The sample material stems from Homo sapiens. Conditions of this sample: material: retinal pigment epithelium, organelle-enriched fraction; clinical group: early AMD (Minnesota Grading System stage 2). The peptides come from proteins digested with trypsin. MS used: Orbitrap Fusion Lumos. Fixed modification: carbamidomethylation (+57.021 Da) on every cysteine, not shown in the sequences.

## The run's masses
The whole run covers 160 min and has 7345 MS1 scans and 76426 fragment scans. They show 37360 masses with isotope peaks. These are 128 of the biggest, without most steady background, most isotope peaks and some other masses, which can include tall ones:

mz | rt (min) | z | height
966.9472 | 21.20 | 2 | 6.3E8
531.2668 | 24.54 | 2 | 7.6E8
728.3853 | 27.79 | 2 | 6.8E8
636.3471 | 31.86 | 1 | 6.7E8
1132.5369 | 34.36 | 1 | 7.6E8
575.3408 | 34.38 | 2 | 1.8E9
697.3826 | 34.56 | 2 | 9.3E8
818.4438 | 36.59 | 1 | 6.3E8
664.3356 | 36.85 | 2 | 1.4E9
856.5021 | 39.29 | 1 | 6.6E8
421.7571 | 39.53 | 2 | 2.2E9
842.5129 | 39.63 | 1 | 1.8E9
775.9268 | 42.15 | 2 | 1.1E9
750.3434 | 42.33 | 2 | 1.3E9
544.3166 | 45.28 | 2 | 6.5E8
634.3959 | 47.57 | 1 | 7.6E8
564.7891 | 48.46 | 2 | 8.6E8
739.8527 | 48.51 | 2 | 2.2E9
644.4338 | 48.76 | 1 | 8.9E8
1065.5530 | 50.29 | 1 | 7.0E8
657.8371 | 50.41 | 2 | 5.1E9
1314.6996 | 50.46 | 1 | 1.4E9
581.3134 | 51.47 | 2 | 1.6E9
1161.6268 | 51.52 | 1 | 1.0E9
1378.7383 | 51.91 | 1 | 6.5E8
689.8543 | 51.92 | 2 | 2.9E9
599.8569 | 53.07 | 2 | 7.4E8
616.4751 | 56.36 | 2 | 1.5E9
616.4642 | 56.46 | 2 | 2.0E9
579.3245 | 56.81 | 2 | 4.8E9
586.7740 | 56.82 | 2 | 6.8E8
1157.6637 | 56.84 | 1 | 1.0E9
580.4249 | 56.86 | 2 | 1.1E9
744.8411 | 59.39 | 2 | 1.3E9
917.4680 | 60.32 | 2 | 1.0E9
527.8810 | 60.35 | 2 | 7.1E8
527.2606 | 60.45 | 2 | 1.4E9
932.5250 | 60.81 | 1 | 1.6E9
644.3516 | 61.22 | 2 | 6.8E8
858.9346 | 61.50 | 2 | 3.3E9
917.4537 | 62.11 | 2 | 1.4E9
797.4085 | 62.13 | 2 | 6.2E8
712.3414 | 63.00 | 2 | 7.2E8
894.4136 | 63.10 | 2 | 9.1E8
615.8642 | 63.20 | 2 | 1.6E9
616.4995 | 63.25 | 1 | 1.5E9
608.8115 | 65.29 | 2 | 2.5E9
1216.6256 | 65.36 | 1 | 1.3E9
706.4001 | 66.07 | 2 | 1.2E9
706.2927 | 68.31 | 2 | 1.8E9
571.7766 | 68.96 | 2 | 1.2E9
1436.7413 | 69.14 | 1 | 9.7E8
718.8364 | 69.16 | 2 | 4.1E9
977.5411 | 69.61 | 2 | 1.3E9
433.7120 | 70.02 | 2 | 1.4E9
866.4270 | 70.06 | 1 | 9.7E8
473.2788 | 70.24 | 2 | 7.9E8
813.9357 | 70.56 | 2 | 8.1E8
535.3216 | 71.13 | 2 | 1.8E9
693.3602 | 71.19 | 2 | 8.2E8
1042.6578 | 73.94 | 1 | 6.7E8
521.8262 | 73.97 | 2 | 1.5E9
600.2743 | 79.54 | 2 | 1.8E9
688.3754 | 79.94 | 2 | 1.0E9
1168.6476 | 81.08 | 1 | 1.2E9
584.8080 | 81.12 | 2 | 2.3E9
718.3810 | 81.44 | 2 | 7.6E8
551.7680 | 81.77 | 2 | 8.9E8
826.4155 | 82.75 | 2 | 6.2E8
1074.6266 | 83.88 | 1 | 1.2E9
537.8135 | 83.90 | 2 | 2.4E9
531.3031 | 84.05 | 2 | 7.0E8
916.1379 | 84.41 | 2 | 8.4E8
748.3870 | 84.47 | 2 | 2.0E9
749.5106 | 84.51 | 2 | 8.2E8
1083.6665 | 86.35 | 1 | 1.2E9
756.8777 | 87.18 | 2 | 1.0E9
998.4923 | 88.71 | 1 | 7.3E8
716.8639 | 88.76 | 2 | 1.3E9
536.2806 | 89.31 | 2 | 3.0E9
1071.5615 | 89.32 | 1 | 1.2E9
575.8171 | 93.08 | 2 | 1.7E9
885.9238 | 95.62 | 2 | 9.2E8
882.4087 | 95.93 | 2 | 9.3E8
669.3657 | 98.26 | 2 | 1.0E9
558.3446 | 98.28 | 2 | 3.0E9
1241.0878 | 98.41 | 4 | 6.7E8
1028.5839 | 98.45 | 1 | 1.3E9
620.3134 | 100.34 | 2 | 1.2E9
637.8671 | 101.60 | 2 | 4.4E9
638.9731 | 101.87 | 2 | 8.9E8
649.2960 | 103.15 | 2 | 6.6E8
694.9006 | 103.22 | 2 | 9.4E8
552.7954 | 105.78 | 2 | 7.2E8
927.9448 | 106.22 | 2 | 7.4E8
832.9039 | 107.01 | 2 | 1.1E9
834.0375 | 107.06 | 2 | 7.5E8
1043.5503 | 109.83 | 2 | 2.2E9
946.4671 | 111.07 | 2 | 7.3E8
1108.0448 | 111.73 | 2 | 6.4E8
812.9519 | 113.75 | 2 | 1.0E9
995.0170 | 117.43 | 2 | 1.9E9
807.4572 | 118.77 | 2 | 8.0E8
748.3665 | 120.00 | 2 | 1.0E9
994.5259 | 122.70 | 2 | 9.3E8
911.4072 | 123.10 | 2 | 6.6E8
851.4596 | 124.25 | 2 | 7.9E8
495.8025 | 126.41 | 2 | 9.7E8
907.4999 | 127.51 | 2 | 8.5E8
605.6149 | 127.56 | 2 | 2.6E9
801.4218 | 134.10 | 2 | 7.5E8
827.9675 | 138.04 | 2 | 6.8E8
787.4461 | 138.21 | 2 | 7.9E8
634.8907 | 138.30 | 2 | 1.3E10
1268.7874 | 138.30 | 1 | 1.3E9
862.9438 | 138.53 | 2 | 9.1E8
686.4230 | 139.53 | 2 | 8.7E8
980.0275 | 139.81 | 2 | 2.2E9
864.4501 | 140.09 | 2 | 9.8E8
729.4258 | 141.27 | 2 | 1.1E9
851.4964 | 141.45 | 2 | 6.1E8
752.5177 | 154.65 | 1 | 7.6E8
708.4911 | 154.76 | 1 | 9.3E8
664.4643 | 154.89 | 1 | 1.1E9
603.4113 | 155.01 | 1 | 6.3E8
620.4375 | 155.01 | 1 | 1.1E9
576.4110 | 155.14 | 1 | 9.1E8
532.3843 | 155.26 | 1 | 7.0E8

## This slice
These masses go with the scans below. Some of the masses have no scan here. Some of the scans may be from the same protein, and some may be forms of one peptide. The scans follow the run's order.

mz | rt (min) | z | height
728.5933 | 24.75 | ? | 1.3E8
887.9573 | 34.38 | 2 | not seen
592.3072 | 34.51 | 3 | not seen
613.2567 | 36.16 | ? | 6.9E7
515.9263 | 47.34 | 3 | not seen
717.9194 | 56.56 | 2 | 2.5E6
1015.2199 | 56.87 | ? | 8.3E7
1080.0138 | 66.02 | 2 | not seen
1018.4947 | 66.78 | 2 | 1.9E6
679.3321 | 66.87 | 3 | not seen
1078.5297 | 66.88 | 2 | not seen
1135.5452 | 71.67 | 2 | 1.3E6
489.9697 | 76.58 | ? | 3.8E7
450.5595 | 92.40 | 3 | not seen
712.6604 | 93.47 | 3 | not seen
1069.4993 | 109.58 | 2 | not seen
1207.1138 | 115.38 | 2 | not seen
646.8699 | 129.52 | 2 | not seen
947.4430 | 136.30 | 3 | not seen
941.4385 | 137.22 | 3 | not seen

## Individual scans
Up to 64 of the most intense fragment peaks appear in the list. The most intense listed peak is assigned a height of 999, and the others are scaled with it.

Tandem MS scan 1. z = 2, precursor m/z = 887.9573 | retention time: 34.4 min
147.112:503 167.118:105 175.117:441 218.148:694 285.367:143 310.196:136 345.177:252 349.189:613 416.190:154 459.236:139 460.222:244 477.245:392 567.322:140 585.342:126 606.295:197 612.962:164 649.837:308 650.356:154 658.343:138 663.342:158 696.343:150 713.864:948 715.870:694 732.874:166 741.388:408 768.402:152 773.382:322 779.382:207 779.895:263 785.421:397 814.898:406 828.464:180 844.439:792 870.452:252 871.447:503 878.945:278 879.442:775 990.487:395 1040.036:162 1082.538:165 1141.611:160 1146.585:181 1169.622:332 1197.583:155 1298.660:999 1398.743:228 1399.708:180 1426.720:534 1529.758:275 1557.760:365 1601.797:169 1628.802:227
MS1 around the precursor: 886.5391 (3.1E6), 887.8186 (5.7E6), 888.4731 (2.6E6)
Labelled peaks:
147.112 → y1
218.148 → y2
345.177 → b3
349.189 → y3
459.236 → y4-H2O
460.222 → y4-NH3
477.245 → y4
606.295 → y5
649.837 → b12++
713.864 → b13++
715.870 → y13++
768.402 → b7-NH3
773.382 → y14++
779.382 → b14++
785.421 → b7
814.898 → b15++
878.945 → precursor-H2O++
879.442 → precursor-NH3++
990.487 → y9
1146.585 → y10
1169.622 → b11
1298.660 → b12
1426.720 → b13
1529.758 → a14
1557.760 → b14
1628.802 → b15
Putative peptide: TKDNGIRPSSLEQMAK, probability 0.99
From: Trifunctional enzyme subunit beta, mitochondrial (HADHB, P55084)

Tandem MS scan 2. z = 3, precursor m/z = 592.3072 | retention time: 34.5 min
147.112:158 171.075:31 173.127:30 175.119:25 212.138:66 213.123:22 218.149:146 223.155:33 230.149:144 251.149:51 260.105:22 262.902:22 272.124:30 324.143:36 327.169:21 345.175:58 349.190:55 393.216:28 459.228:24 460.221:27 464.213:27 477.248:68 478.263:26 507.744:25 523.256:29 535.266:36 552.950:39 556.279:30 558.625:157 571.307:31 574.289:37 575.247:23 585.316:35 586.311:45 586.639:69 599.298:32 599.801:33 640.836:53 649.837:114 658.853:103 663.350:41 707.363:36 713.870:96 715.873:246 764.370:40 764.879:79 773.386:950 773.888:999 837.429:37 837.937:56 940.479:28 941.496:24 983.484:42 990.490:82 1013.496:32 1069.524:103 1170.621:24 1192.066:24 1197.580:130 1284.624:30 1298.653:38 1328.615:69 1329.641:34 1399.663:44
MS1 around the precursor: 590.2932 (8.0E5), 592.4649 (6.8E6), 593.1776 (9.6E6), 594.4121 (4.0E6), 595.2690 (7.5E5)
The same neutral mass as scan 1, at another charge and at about the same time. Shared peaks include that scan's b13++, y1, y2, y3, y4, y9, y13++ and y14++.
Labelled peaks:
147.112 → y1
212.138 → b2-H2O
213.123 → b2-NH3
218.149 → y2
230.149 → b2
260.105 → QM internal
272.124 → PSS internal
327.169 → b3-H2O
345.175 → b3
349.190 → y3
393.216 → b7++
460.221 → y4-NH3
477.248 → y4
558.625 → y15+++
585.316 → b11++
640.836 → b12-H2O++
649.837 → b12++
658.853 → y12++
707.363 → y13-NH3++
713.870 → b13++
715.873 → y13++
764.879 → y14-NH3++
773.386 → y14++
773.888 → y14++ isotope
837.429 → y15++
837.937 → y15++ isotope
990.490 → y9
Putative peptide: TKDNGIRPSSLEQMAK, probability 0.99
From: Trifunctional enzyme subunit beta, mitochondrial (HADHB, P55084)

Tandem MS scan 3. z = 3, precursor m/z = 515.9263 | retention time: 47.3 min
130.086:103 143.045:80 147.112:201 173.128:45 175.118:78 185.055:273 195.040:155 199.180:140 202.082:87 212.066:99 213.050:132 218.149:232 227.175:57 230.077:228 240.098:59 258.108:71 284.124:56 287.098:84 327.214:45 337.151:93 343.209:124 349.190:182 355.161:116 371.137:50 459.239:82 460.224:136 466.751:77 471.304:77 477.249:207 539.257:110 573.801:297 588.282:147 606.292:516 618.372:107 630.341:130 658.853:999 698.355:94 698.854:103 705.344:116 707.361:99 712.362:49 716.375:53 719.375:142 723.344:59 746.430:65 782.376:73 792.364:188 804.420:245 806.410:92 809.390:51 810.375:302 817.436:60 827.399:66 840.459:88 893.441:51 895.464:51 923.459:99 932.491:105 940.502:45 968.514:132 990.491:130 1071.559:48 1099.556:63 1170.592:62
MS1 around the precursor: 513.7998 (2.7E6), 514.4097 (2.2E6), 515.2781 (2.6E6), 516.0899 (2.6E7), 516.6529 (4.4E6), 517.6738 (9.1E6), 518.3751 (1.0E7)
Relative to scan 2, the neutral mass is about 229.14 Da lighter. Shared peaks include that scan's y1, y2, y3, y4, y9 and y12++.
Labelled peaks:
130.086 → y1-NH3
147.112 → y1
202.082 → a2
212.066 → b2-H2O
213.050 → b2-NH3
218.149 → y2
230.077 → b2
240.098 → EQ-H2O internal
258.108 → EQ internal
287.098 → b3
327.214 → GIR internal
349.190 → y3
459.239 → y4-H2O
460.224 → y4-NH3
477.249 → y4
539.257 → b5-NH3
573.801 → y10++
588.282 → y5-H2O
606.292 → y5
630.341 → y11++
658.853 → y12++
707.361 → y13-NH3++
719.375 → y6
723.344 → b7-NH3
806.410 → y7
809.390 → b8-H2O
810.375 → b8-NH3
827.399 → b8
893.441 → y8
923.459 → b9-NH3
990.491 → y9
Putative peptide: DNGIRPSSLEQMAK, probability 0.99
From: Trifunctional enzyme subunit beta, mitochondrial (HADHB, P55084)

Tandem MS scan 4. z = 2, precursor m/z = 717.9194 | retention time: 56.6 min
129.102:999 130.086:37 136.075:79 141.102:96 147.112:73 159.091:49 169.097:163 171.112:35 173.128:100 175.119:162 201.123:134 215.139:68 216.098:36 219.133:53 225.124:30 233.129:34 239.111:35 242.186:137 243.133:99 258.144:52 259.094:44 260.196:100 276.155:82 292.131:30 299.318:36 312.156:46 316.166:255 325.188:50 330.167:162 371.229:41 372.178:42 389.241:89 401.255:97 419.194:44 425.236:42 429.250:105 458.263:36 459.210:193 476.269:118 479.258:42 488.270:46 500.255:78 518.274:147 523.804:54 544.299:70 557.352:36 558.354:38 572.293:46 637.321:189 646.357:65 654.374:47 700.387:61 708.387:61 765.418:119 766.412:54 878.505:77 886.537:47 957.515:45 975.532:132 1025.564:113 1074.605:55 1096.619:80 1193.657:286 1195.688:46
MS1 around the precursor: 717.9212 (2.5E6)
Labelled peaks:
136.075 → immonium Y
201.123 → y2-H2O
219.133 → y2
242.186 → b2
258.144 → GTV internal
316.166 → PAF internal
419.194 → PYGT internal
429.250 → PAFI internal
557.352 → b5
637.321 → y6
765.418 → y7
878.505 → y8
1025.564 → y9
1096.619 → y10
1193.657 → y11
Putative peptide: LKPAFIKPYGTVT, probability 0.99
From: Trifunctional enzyme subunit beta, mitochondrial (HADHB, P55084)

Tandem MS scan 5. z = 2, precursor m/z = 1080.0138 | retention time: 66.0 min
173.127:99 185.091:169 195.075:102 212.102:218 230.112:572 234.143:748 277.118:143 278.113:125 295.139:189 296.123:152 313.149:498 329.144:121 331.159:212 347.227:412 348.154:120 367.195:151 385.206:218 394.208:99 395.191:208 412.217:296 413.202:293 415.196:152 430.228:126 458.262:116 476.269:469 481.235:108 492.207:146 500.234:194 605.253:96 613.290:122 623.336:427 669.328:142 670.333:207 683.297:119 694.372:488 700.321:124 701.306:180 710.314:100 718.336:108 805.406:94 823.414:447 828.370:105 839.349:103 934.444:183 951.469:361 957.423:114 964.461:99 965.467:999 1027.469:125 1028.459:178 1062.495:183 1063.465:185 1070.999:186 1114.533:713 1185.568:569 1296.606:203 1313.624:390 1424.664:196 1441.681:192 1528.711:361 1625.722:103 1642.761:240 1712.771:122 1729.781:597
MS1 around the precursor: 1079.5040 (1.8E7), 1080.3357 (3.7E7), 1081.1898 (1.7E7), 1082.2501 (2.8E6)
Labelled peaks:
212.102 → b2-H2O
230.112 → b2
234.143 → y2
277.118 → FE internal
313.149 → b3-H2O
329.144 → QEA internal
331.159 → b3
347.227 → y3
348.154 → EAF internal
412.217 → b4-H2O
413.202 → b4-NH3
430.228 → b4
458.262 → y4-H2O
476.269 → y4
492.207 → AYQE internal
500.234 → b5-NH3
613.290 → b6-H2O
623.336 → y5
694.372 → y6
700.321 → b7-H2O
701.306 → b7-NH3
718.336 → b7
805.406 → y7-H2O
823.414 → y7
828.370 → b8-H2O
934.444 → y8-NH3
951.469 → y8
957.423 → b9-NH3
965.467 → y17++
1027.469 → b10-H2O
1028.459 → b10-NH3
1070.999 → precursor-H2O++
1114.533 → y9
1185.568 → y10
1296.606 → y11-NH3
1313.624 → y11
1424.664 → y12-NH3
1441.681 → y12
1528.711 → y13
1625.722 → y14-NH3
1642.761 → y14
1712.771 → y15-NH3
1729.781 → y15
Putative peptide: QTTVSNSQQAYQEAFEISK, probability 0.99
From: 14-3-3 protein beta/alpha (YWHAB, P31946)

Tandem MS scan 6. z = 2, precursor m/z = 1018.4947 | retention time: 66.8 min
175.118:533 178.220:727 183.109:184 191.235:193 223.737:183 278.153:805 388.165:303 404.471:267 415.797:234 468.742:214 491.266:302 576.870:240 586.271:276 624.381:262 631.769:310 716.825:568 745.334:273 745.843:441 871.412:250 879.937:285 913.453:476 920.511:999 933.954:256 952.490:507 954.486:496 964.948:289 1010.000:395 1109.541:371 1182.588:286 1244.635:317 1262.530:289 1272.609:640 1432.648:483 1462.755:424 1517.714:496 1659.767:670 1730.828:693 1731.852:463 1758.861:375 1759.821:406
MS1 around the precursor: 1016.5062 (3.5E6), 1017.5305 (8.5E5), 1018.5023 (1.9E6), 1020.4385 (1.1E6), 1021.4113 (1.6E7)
Labelled peaks:
278.153 → y2
388.165 → CLN internal
491.266 → y4
624.381 → b6
716.825 → b12++
871.412 → b15-NH3++
879.937 → b15++
1010.000 → precursor-NH3++
1109.541 → b10
1272.609 → b11
1432.648 → b12
1659.767 → b14
1758.861 → b15
Putative peptide: GLPTVRPCNNYCLNVMK, probability 0.90
From: Glypican-6 (GPC6, Q9Y625)

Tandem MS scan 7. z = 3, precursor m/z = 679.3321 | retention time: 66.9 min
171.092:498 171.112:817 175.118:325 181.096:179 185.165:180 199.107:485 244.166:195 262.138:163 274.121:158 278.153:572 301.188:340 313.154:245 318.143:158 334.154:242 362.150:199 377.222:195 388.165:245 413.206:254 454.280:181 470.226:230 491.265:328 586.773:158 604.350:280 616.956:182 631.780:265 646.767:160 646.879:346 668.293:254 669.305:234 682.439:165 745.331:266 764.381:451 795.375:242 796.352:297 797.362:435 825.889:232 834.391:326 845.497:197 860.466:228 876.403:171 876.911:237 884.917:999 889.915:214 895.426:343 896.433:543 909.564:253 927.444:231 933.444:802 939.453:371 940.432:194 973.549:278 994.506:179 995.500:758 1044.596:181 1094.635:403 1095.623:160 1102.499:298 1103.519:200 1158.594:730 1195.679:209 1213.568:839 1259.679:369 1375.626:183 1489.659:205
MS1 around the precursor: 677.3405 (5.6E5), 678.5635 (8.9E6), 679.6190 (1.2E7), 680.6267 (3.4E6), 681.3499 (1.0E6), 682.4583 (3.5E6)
Labelled peaks:
171.112 → b2
278.153 → y2
377.222 → y3
388.165 → CLN internal
454.280 → PTVR internal
491.265 → y4
604.350 → y5
764.381 → y6
825.889 → y13-NH3++
834.391 → y13++
876.403 → y14-NH3++
876.911 → y14-NH3++ isotope
884.917 → y14++
927.444 → y7
933.444 → y15++
995.500 → b9
Putative peptide: GLPTVRPCNNYCLNVMK, probability 0.99
From: Glypican-6 (GPC6, Q9Y625)

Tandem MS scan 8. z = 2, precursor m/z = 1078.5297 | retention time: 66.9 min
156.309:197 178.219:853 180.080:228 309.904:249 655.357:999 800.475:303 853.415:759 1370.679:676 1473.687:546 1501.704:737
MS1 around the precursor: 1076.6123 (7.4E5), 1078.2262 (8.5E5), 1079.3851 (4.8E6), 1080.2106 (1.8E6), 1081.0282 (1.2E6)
Labelled peaks:
655.357 → y5
853.415 → b8
1370.679 → b13
1501.704 → b14
Putative peptide: GGRPNEIEPPPPEMPPWQK, probability 0.60; else none of these, probability 0.40
From: Protein FAM98B (FAM98B, Q52LJ0) (or a close relative), if the peptide is right

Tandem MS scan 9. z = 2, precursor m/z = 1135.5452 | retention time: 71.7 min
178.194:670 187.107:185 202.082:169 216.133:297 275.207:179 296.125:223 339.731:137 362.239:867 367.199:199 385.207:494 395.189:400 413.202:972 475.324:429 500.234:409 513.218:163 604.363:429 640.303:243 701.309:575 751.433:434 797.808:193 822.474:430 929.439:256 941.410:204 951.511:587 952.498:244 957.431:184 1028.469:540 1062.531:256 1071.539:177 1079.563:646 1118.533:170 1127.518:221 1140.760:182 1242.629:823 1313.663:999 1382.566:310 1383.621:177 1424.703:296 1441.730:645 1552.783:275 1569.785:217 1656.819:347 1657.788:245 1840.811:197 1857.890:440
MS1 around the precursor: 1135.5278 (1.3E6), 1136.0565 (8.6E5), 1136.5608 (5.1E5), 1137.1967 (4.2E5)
Labelled peaks:
187.107 → VS internal
202.082 → SN internal
216.133 → SK internal
275.207 → y2
296.125 → b3-H2O
362.239 → y3
385.207 → a4
395.189 → b4-H2O
413.202 → b4
475.324 → y4
500.234 → b5
604.363 → y5
701.309 → b7
751.433 → y6
822.474 → y7
951.511 → y8
957.431 → b9
1028.469 → b10
1079.563 → y9
1242.629 → y10
1313.663 → y11
1424.703 → y12-NH3
1441.730 → y12
1569.785 → y13
1656.819 → y14
1857.890 → y16
Putative peptide: [Gln->pyro-Glu]-QTTVSNSQQAYQEAFEISKK, probability 0.99
From: 14-3-3 protein beta/alpha (YWHAB, P31946)

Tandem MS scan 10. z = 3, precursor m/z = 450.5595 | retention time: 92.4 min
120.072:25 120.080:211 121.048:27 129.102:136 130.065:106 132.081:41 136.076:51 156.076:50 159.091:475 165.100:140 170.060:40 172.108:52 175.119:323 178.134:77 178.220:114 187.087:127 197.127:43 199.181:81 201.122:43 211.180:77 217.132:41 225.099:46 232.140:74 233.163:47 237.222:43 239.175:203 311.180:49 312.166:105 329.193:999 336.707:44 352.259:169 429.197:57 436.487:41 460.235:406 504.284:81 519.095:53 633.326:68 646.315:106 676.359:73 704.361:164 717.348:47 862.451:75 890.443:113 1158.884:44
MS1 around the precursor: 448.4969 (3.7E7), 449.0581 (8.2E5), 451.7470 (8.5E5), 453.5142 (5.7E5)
Labelled peaks:
120.080 → immonium F
159.091 → immonium W
165.100 → y3++
175.119 → y1
232.140 → y2
311.180 → y3-H2O
312.166 → y3-NH3
329.193 → y3
429.197 → DIEA internal
460.235 → y4
504.284 → b4
633.326 → b5
646.315 → y5
704.361 → b6
717.348 → y6
862.451 → a7
890.443 → b7
Putative peptide: KFDIEAWMPGR, probability 0.99
From: Serine--tRNA ligase, mitochondrial (SARS2, Q9NP81)

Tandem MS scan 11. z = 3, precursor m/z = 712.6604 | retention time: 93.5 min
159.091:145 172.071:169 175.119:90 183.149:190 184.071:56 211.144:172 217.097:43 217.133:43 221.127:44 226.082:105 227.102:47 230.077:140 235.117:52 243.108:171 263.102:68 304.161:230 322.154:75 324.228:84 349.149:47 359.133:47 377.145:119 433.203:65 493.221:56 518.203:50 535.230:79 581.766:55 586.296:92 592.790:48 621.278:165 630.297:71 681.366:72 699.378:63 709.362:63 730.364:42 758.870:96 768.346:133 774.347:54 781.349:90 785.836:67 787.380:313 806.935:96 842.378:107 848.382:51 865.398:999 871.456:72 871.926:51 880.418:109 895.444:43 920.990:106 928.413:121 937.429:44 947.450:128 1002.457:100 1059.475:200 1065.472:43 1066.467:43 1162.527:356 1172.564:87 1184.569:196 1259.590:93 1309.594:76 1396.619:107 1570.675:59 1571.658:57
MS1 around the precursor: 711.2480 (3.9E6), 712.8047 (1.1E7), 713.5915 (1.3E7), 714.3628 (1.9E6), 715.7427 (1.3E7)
Labelled peaks:
159.091 → immonium W
175.119 → y1
230.077 → N[Deamidated]N internal
235.117 → HP internal
263.102 → b2
349.149 → a3
359.133 → b3-H2O
377.145 → b3
433.203 → y8++
493.221 → y4
621.278 → y6
630.297 → y12++
730.364 → y14++
758.870 → y15++
768.346 → y7
787.380 → y16++
865.398 → y8
880.418 → y17++
1002.457 → y9
1059.475 → y10
1172.564 → y11
1259.590 → y12
Putative peptide: FN[Deamidated]NWGGSLSLGHPFGATGCR, probability 0.95
From: Trifunctional enzyme subunit beta, mitochondrial (HADHB, P55084)

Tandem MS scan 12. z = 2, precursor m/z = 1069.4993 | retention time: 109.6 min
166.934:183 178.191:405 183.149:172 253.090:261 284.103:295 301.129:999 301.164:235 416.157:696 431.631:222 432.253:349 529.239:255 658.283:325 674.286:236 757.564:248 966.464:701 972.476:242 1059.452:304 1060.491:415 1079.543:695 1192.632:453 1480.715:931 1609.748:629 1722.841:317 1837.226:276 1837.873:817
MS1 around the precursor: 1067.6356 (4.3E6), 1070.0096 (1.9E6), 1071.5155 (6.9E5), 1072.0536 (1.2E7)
Labelled peaks:
301.129 → b2
416.157 → b3
529.239 → b4
658.283 → b5
966.464 → y8
1059.452 → b8
1060.491 → precursor-H2O++
1079.543 → y9
1192.632 → y10
1480.715 → y12
1609.748 → y13
1722.841 → y14
1837.873 → y15
Putative peptide: YHDLECQLIQEFTSAQR, probability 0.90
From: Exocyst complex component 5 (EXOC5, O00471)

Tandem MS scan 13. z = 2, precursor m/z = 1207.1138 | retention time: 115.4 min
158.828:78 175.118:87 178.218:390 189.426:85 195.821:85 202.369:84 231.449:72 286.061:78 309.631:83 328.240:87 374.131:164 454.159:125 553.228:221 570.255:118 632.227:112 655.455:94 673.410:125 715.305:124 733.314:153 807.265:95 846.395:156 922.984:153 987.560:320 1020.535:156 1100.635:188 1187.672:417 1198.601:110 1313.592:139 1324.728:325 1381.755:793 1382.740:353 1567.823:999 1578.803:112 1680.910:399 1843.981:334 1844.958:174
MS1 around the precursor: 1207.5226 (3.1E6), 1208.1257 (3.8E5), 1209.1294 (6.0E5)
Labelled peaks:
175.118 → y1
374.131 → b4
454.159 → b5-NH3
553.228 → b6-NH3
570.255 → b6
673.410 → y6
715.305 → b7-H2O
733.314 → b7
846.395 → b8
987.560 → y10
1020.535 → y19++
1100.635 → y11
1187.672 → y12
1198.601 → precursor-NH3++
1313.592 → b12
1324.728 → y13
1381.755 → y14
1567.823 → y15
1680.910 → y16
1843.981 → y17
Putative peptide: SGDNPVYIWGHSLGTGVATNLVR, probability 0.99
From: Lysophosphatidylserine lipase ABHD12 (ABHD12, Q8N2K0)

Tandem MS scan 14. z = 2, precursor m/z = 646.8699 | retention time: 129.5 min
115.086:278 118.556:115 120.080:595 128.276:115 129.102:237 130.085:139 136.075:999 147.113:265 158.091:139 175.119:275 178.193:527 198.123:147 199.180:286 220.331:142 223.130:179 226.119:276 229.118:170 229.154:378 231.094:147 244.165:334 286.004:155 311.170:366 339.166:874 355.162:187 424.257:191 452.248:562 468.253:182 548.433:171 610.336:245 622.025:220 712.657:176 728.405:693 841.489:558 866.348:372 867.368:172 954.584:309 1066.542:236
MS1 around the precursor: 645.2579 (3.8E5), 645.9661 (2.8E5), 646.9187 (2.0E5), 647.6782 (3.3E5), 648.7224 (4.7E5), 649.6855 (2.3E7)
Labelled peaks:
120.080 → immonium F
129.102 → y1-H2O
130.085 → y1-NH3
147.113 → y1
244.165 → y2
311.170 → a3
339.166 → b3
424.257 → a4
452.248 → b4
468.253 → y4
728.405 → y6
841.489 → y7
954.584 → y8
Putative peptide: [Gln->pyro-Glu]-QNLLIFLHSPK, probability 0.99
From: KICSTOR complex protein SZT2 (SZT2, Q5T011)

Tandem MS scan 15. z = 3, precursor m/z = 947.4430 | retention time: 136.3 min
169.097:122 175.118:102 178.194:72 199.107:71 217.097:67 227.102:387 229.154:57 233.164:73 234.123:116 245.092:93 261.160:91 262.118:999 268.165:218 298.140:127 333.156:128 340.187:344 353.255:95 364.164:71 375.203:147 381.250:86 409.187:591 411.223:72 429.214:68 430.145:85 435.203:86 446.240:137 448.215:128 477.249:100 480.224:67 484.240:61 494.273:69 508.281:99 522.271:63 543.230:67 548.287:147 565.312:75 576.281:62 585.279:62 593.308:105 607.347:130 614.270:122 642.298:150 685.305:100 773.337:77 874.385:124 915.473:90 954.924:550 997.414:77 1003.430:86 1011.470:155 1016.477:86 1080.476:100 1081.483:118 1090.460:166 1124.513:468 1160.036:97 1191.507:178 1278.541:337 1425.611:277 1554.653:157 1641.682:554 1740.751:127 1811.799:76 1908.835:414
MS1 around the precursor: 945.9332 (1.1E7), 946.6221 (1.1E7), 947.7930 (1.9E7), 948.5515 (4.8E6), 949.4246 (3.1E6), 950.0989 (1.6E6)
Labelled peaks:
169.097 → AP internal
175.118 → y1
199.107 → PE-CO internal
227.102 → PE internal
233.164 → FL-CO internal
234.123 → a2
245.092 → b2-NH3
261.160 → FL internal
262.118 → b2
268.165 → PAV internal
298.140 → APE internal
340.187 → PEL internal
375.203 → NFL internal
381.250 → LPAV internal
409.187 → b3
411.223 → LAPE internal
446.240 → NFLA internal
448.215 → y4
484.240 → PAVSE internal
494.273 → a4
508.281 → PELPA internal
522.271 → b4
565.312 → a5
576.281 → b5-NH3
585.279 → y5
593.308 → b5
607.347 → PELPAV internal
642.298 → y6
773.337 → y7
874.385 → y8
954.924 → y18++
1003.430 → y9
1011.470 → y19++
1090.460 → y10
1124.513 → y21++
1160.036 → y22++
1191.507 → y11
1278.541 → y12
1425.611 → y13
1554.653 → y14
1641.682 → y15
1740.751 → y16
1811.799 → y17
1908.835 → y18
Putative peptide: FNFLAPELPAVSEFSTSETMGHSADR, probability 0.99
From: Trifunctional enzyme subunit beta, mitochondrial (HADHB, P55084)

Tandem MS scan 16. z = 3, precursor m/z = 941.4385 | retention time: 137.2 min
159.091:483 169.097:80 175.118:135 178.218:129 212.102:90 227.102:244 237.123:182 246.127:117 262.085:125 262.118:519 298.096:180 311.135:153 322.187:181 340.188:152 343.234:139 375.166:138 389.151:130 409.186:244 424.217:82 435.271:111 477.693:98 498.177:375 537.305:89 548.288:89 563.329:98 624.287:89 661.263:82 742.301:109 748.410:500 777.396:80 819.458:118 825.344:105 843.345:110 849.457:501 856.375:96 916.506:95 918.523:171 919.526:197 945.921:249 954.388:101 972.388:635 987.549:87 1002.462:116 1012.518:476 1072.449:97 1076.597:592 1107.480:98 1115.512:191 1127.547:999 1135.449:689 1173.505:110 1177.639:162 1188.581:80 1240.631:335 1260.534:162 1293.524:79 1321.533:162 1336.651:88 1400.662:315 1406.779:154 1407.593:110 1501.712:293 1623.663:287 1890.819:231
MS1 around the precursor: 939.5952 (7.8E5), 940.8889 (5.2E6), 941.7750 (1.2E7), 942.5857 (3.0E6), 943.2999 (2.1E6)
Compared with scan 15, this peptide measures about 18.01 Da lighter. Shared peaks include scan 15's b2, b3 and y1. Moved by the same mass: that scan's y6 to 624.287, y8 to 856.375, y10 to 1072.449, y11 to 1173.505, y12 to 1260.534.
Labelled peaks:
175.118 → y1
262.118 → b2
340.188 → PEL internal
409.186 → b3
624.287 → y6
856.375 → y8
945.921 → y18++
1002.462 → y19++
1012.518 → b9-NH3
1072.449 → y10
1115.512 → y21++
1173.505 → y11
1260.534 → y12
1407.593 → y13
1623.663 → y15
1890.819 → y18
Putative peptide: FNFLAPELPAVSEFSTSETMGHSAD[Dehydrated]R, probability 0.65; else FNFLAPELPAVSEFSTSETMGHS[Dehydrated]ADR, probability 0.20; else none of these, probability 0.15
Localization is not certain.
From: Trifunctional enzyme subunit beta, mitochondrial (HADHB, P55084)

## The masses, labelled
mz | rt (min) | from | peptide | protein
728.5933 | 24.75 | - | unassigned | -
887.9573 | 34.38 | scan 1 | TKDNGIRPSSLEQMAK | HADHB
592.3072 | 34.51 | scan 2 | TKDNGIRPSSLEQMAK | HADHB
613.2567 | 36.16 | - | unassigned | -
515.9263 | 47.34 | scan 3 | DNGIRPSSLEQMAK | HADHB
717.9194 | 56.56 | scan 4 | LKPAFIKPYGTVT | HADHB
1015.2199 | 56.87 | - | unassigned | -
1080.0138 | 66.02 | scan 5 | QTTVSNSQQAYQEAFEISK | YWHAB
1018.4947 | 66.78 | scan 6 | GLPTVRPCNNYCLNVMK | GPC6
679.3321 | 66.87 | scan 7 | GLPTVRPCNNYCLNVMK | GPC6
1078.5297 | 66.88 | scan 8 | GGRPNEIEPPPPEMPPWQK (uncertain) | FAM98B (or a close relative), if the peptide is right
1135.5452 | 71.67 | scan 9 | [Gln->pyro-Glu]-QTTVSNSQQAYQEAFEISKK | YWHAB
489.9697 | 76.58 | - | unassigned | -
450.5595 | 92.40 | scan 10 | KFDIEAWMPGR | SARS2
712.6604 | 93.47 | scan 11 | FN[Deamidated]NWGGSLSLGHPFGATGCR | HADHB
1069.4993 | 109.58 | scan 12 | YHDLECQLIQEFTSAQR | EXOC5
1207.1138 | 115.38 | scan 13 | SGDNPVYIWGHSLGTGVATNLVR | ABHD12
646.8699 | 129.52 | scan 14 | [Gln->pyro-Glu]-QNLLIFLHSPK | SZT2
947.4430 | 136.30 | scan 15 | FNFLAPELPAVSEFSTSETMGHSADR | HADHB
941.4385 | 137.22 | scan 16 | FNFLAPELPAVSEFSTSETMGHSAD[Dehydrated]R (site uncertain) | HADHB

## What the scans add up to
- Scans 1, 2, 3, 4, 11, 15 and 16: 5 peptides of Trifunctional enzyme subunit beta, mitochondrial (HADHB, P55084). These scans cover residues 204-229, 276-304 and 417-436 of its 474 residues.
- Scans 5 and 9: 2 peptides of 14-3-3 protein beta/alpha (YWHAB, P31946). These scans cover residues 141-160 of its 246 residues.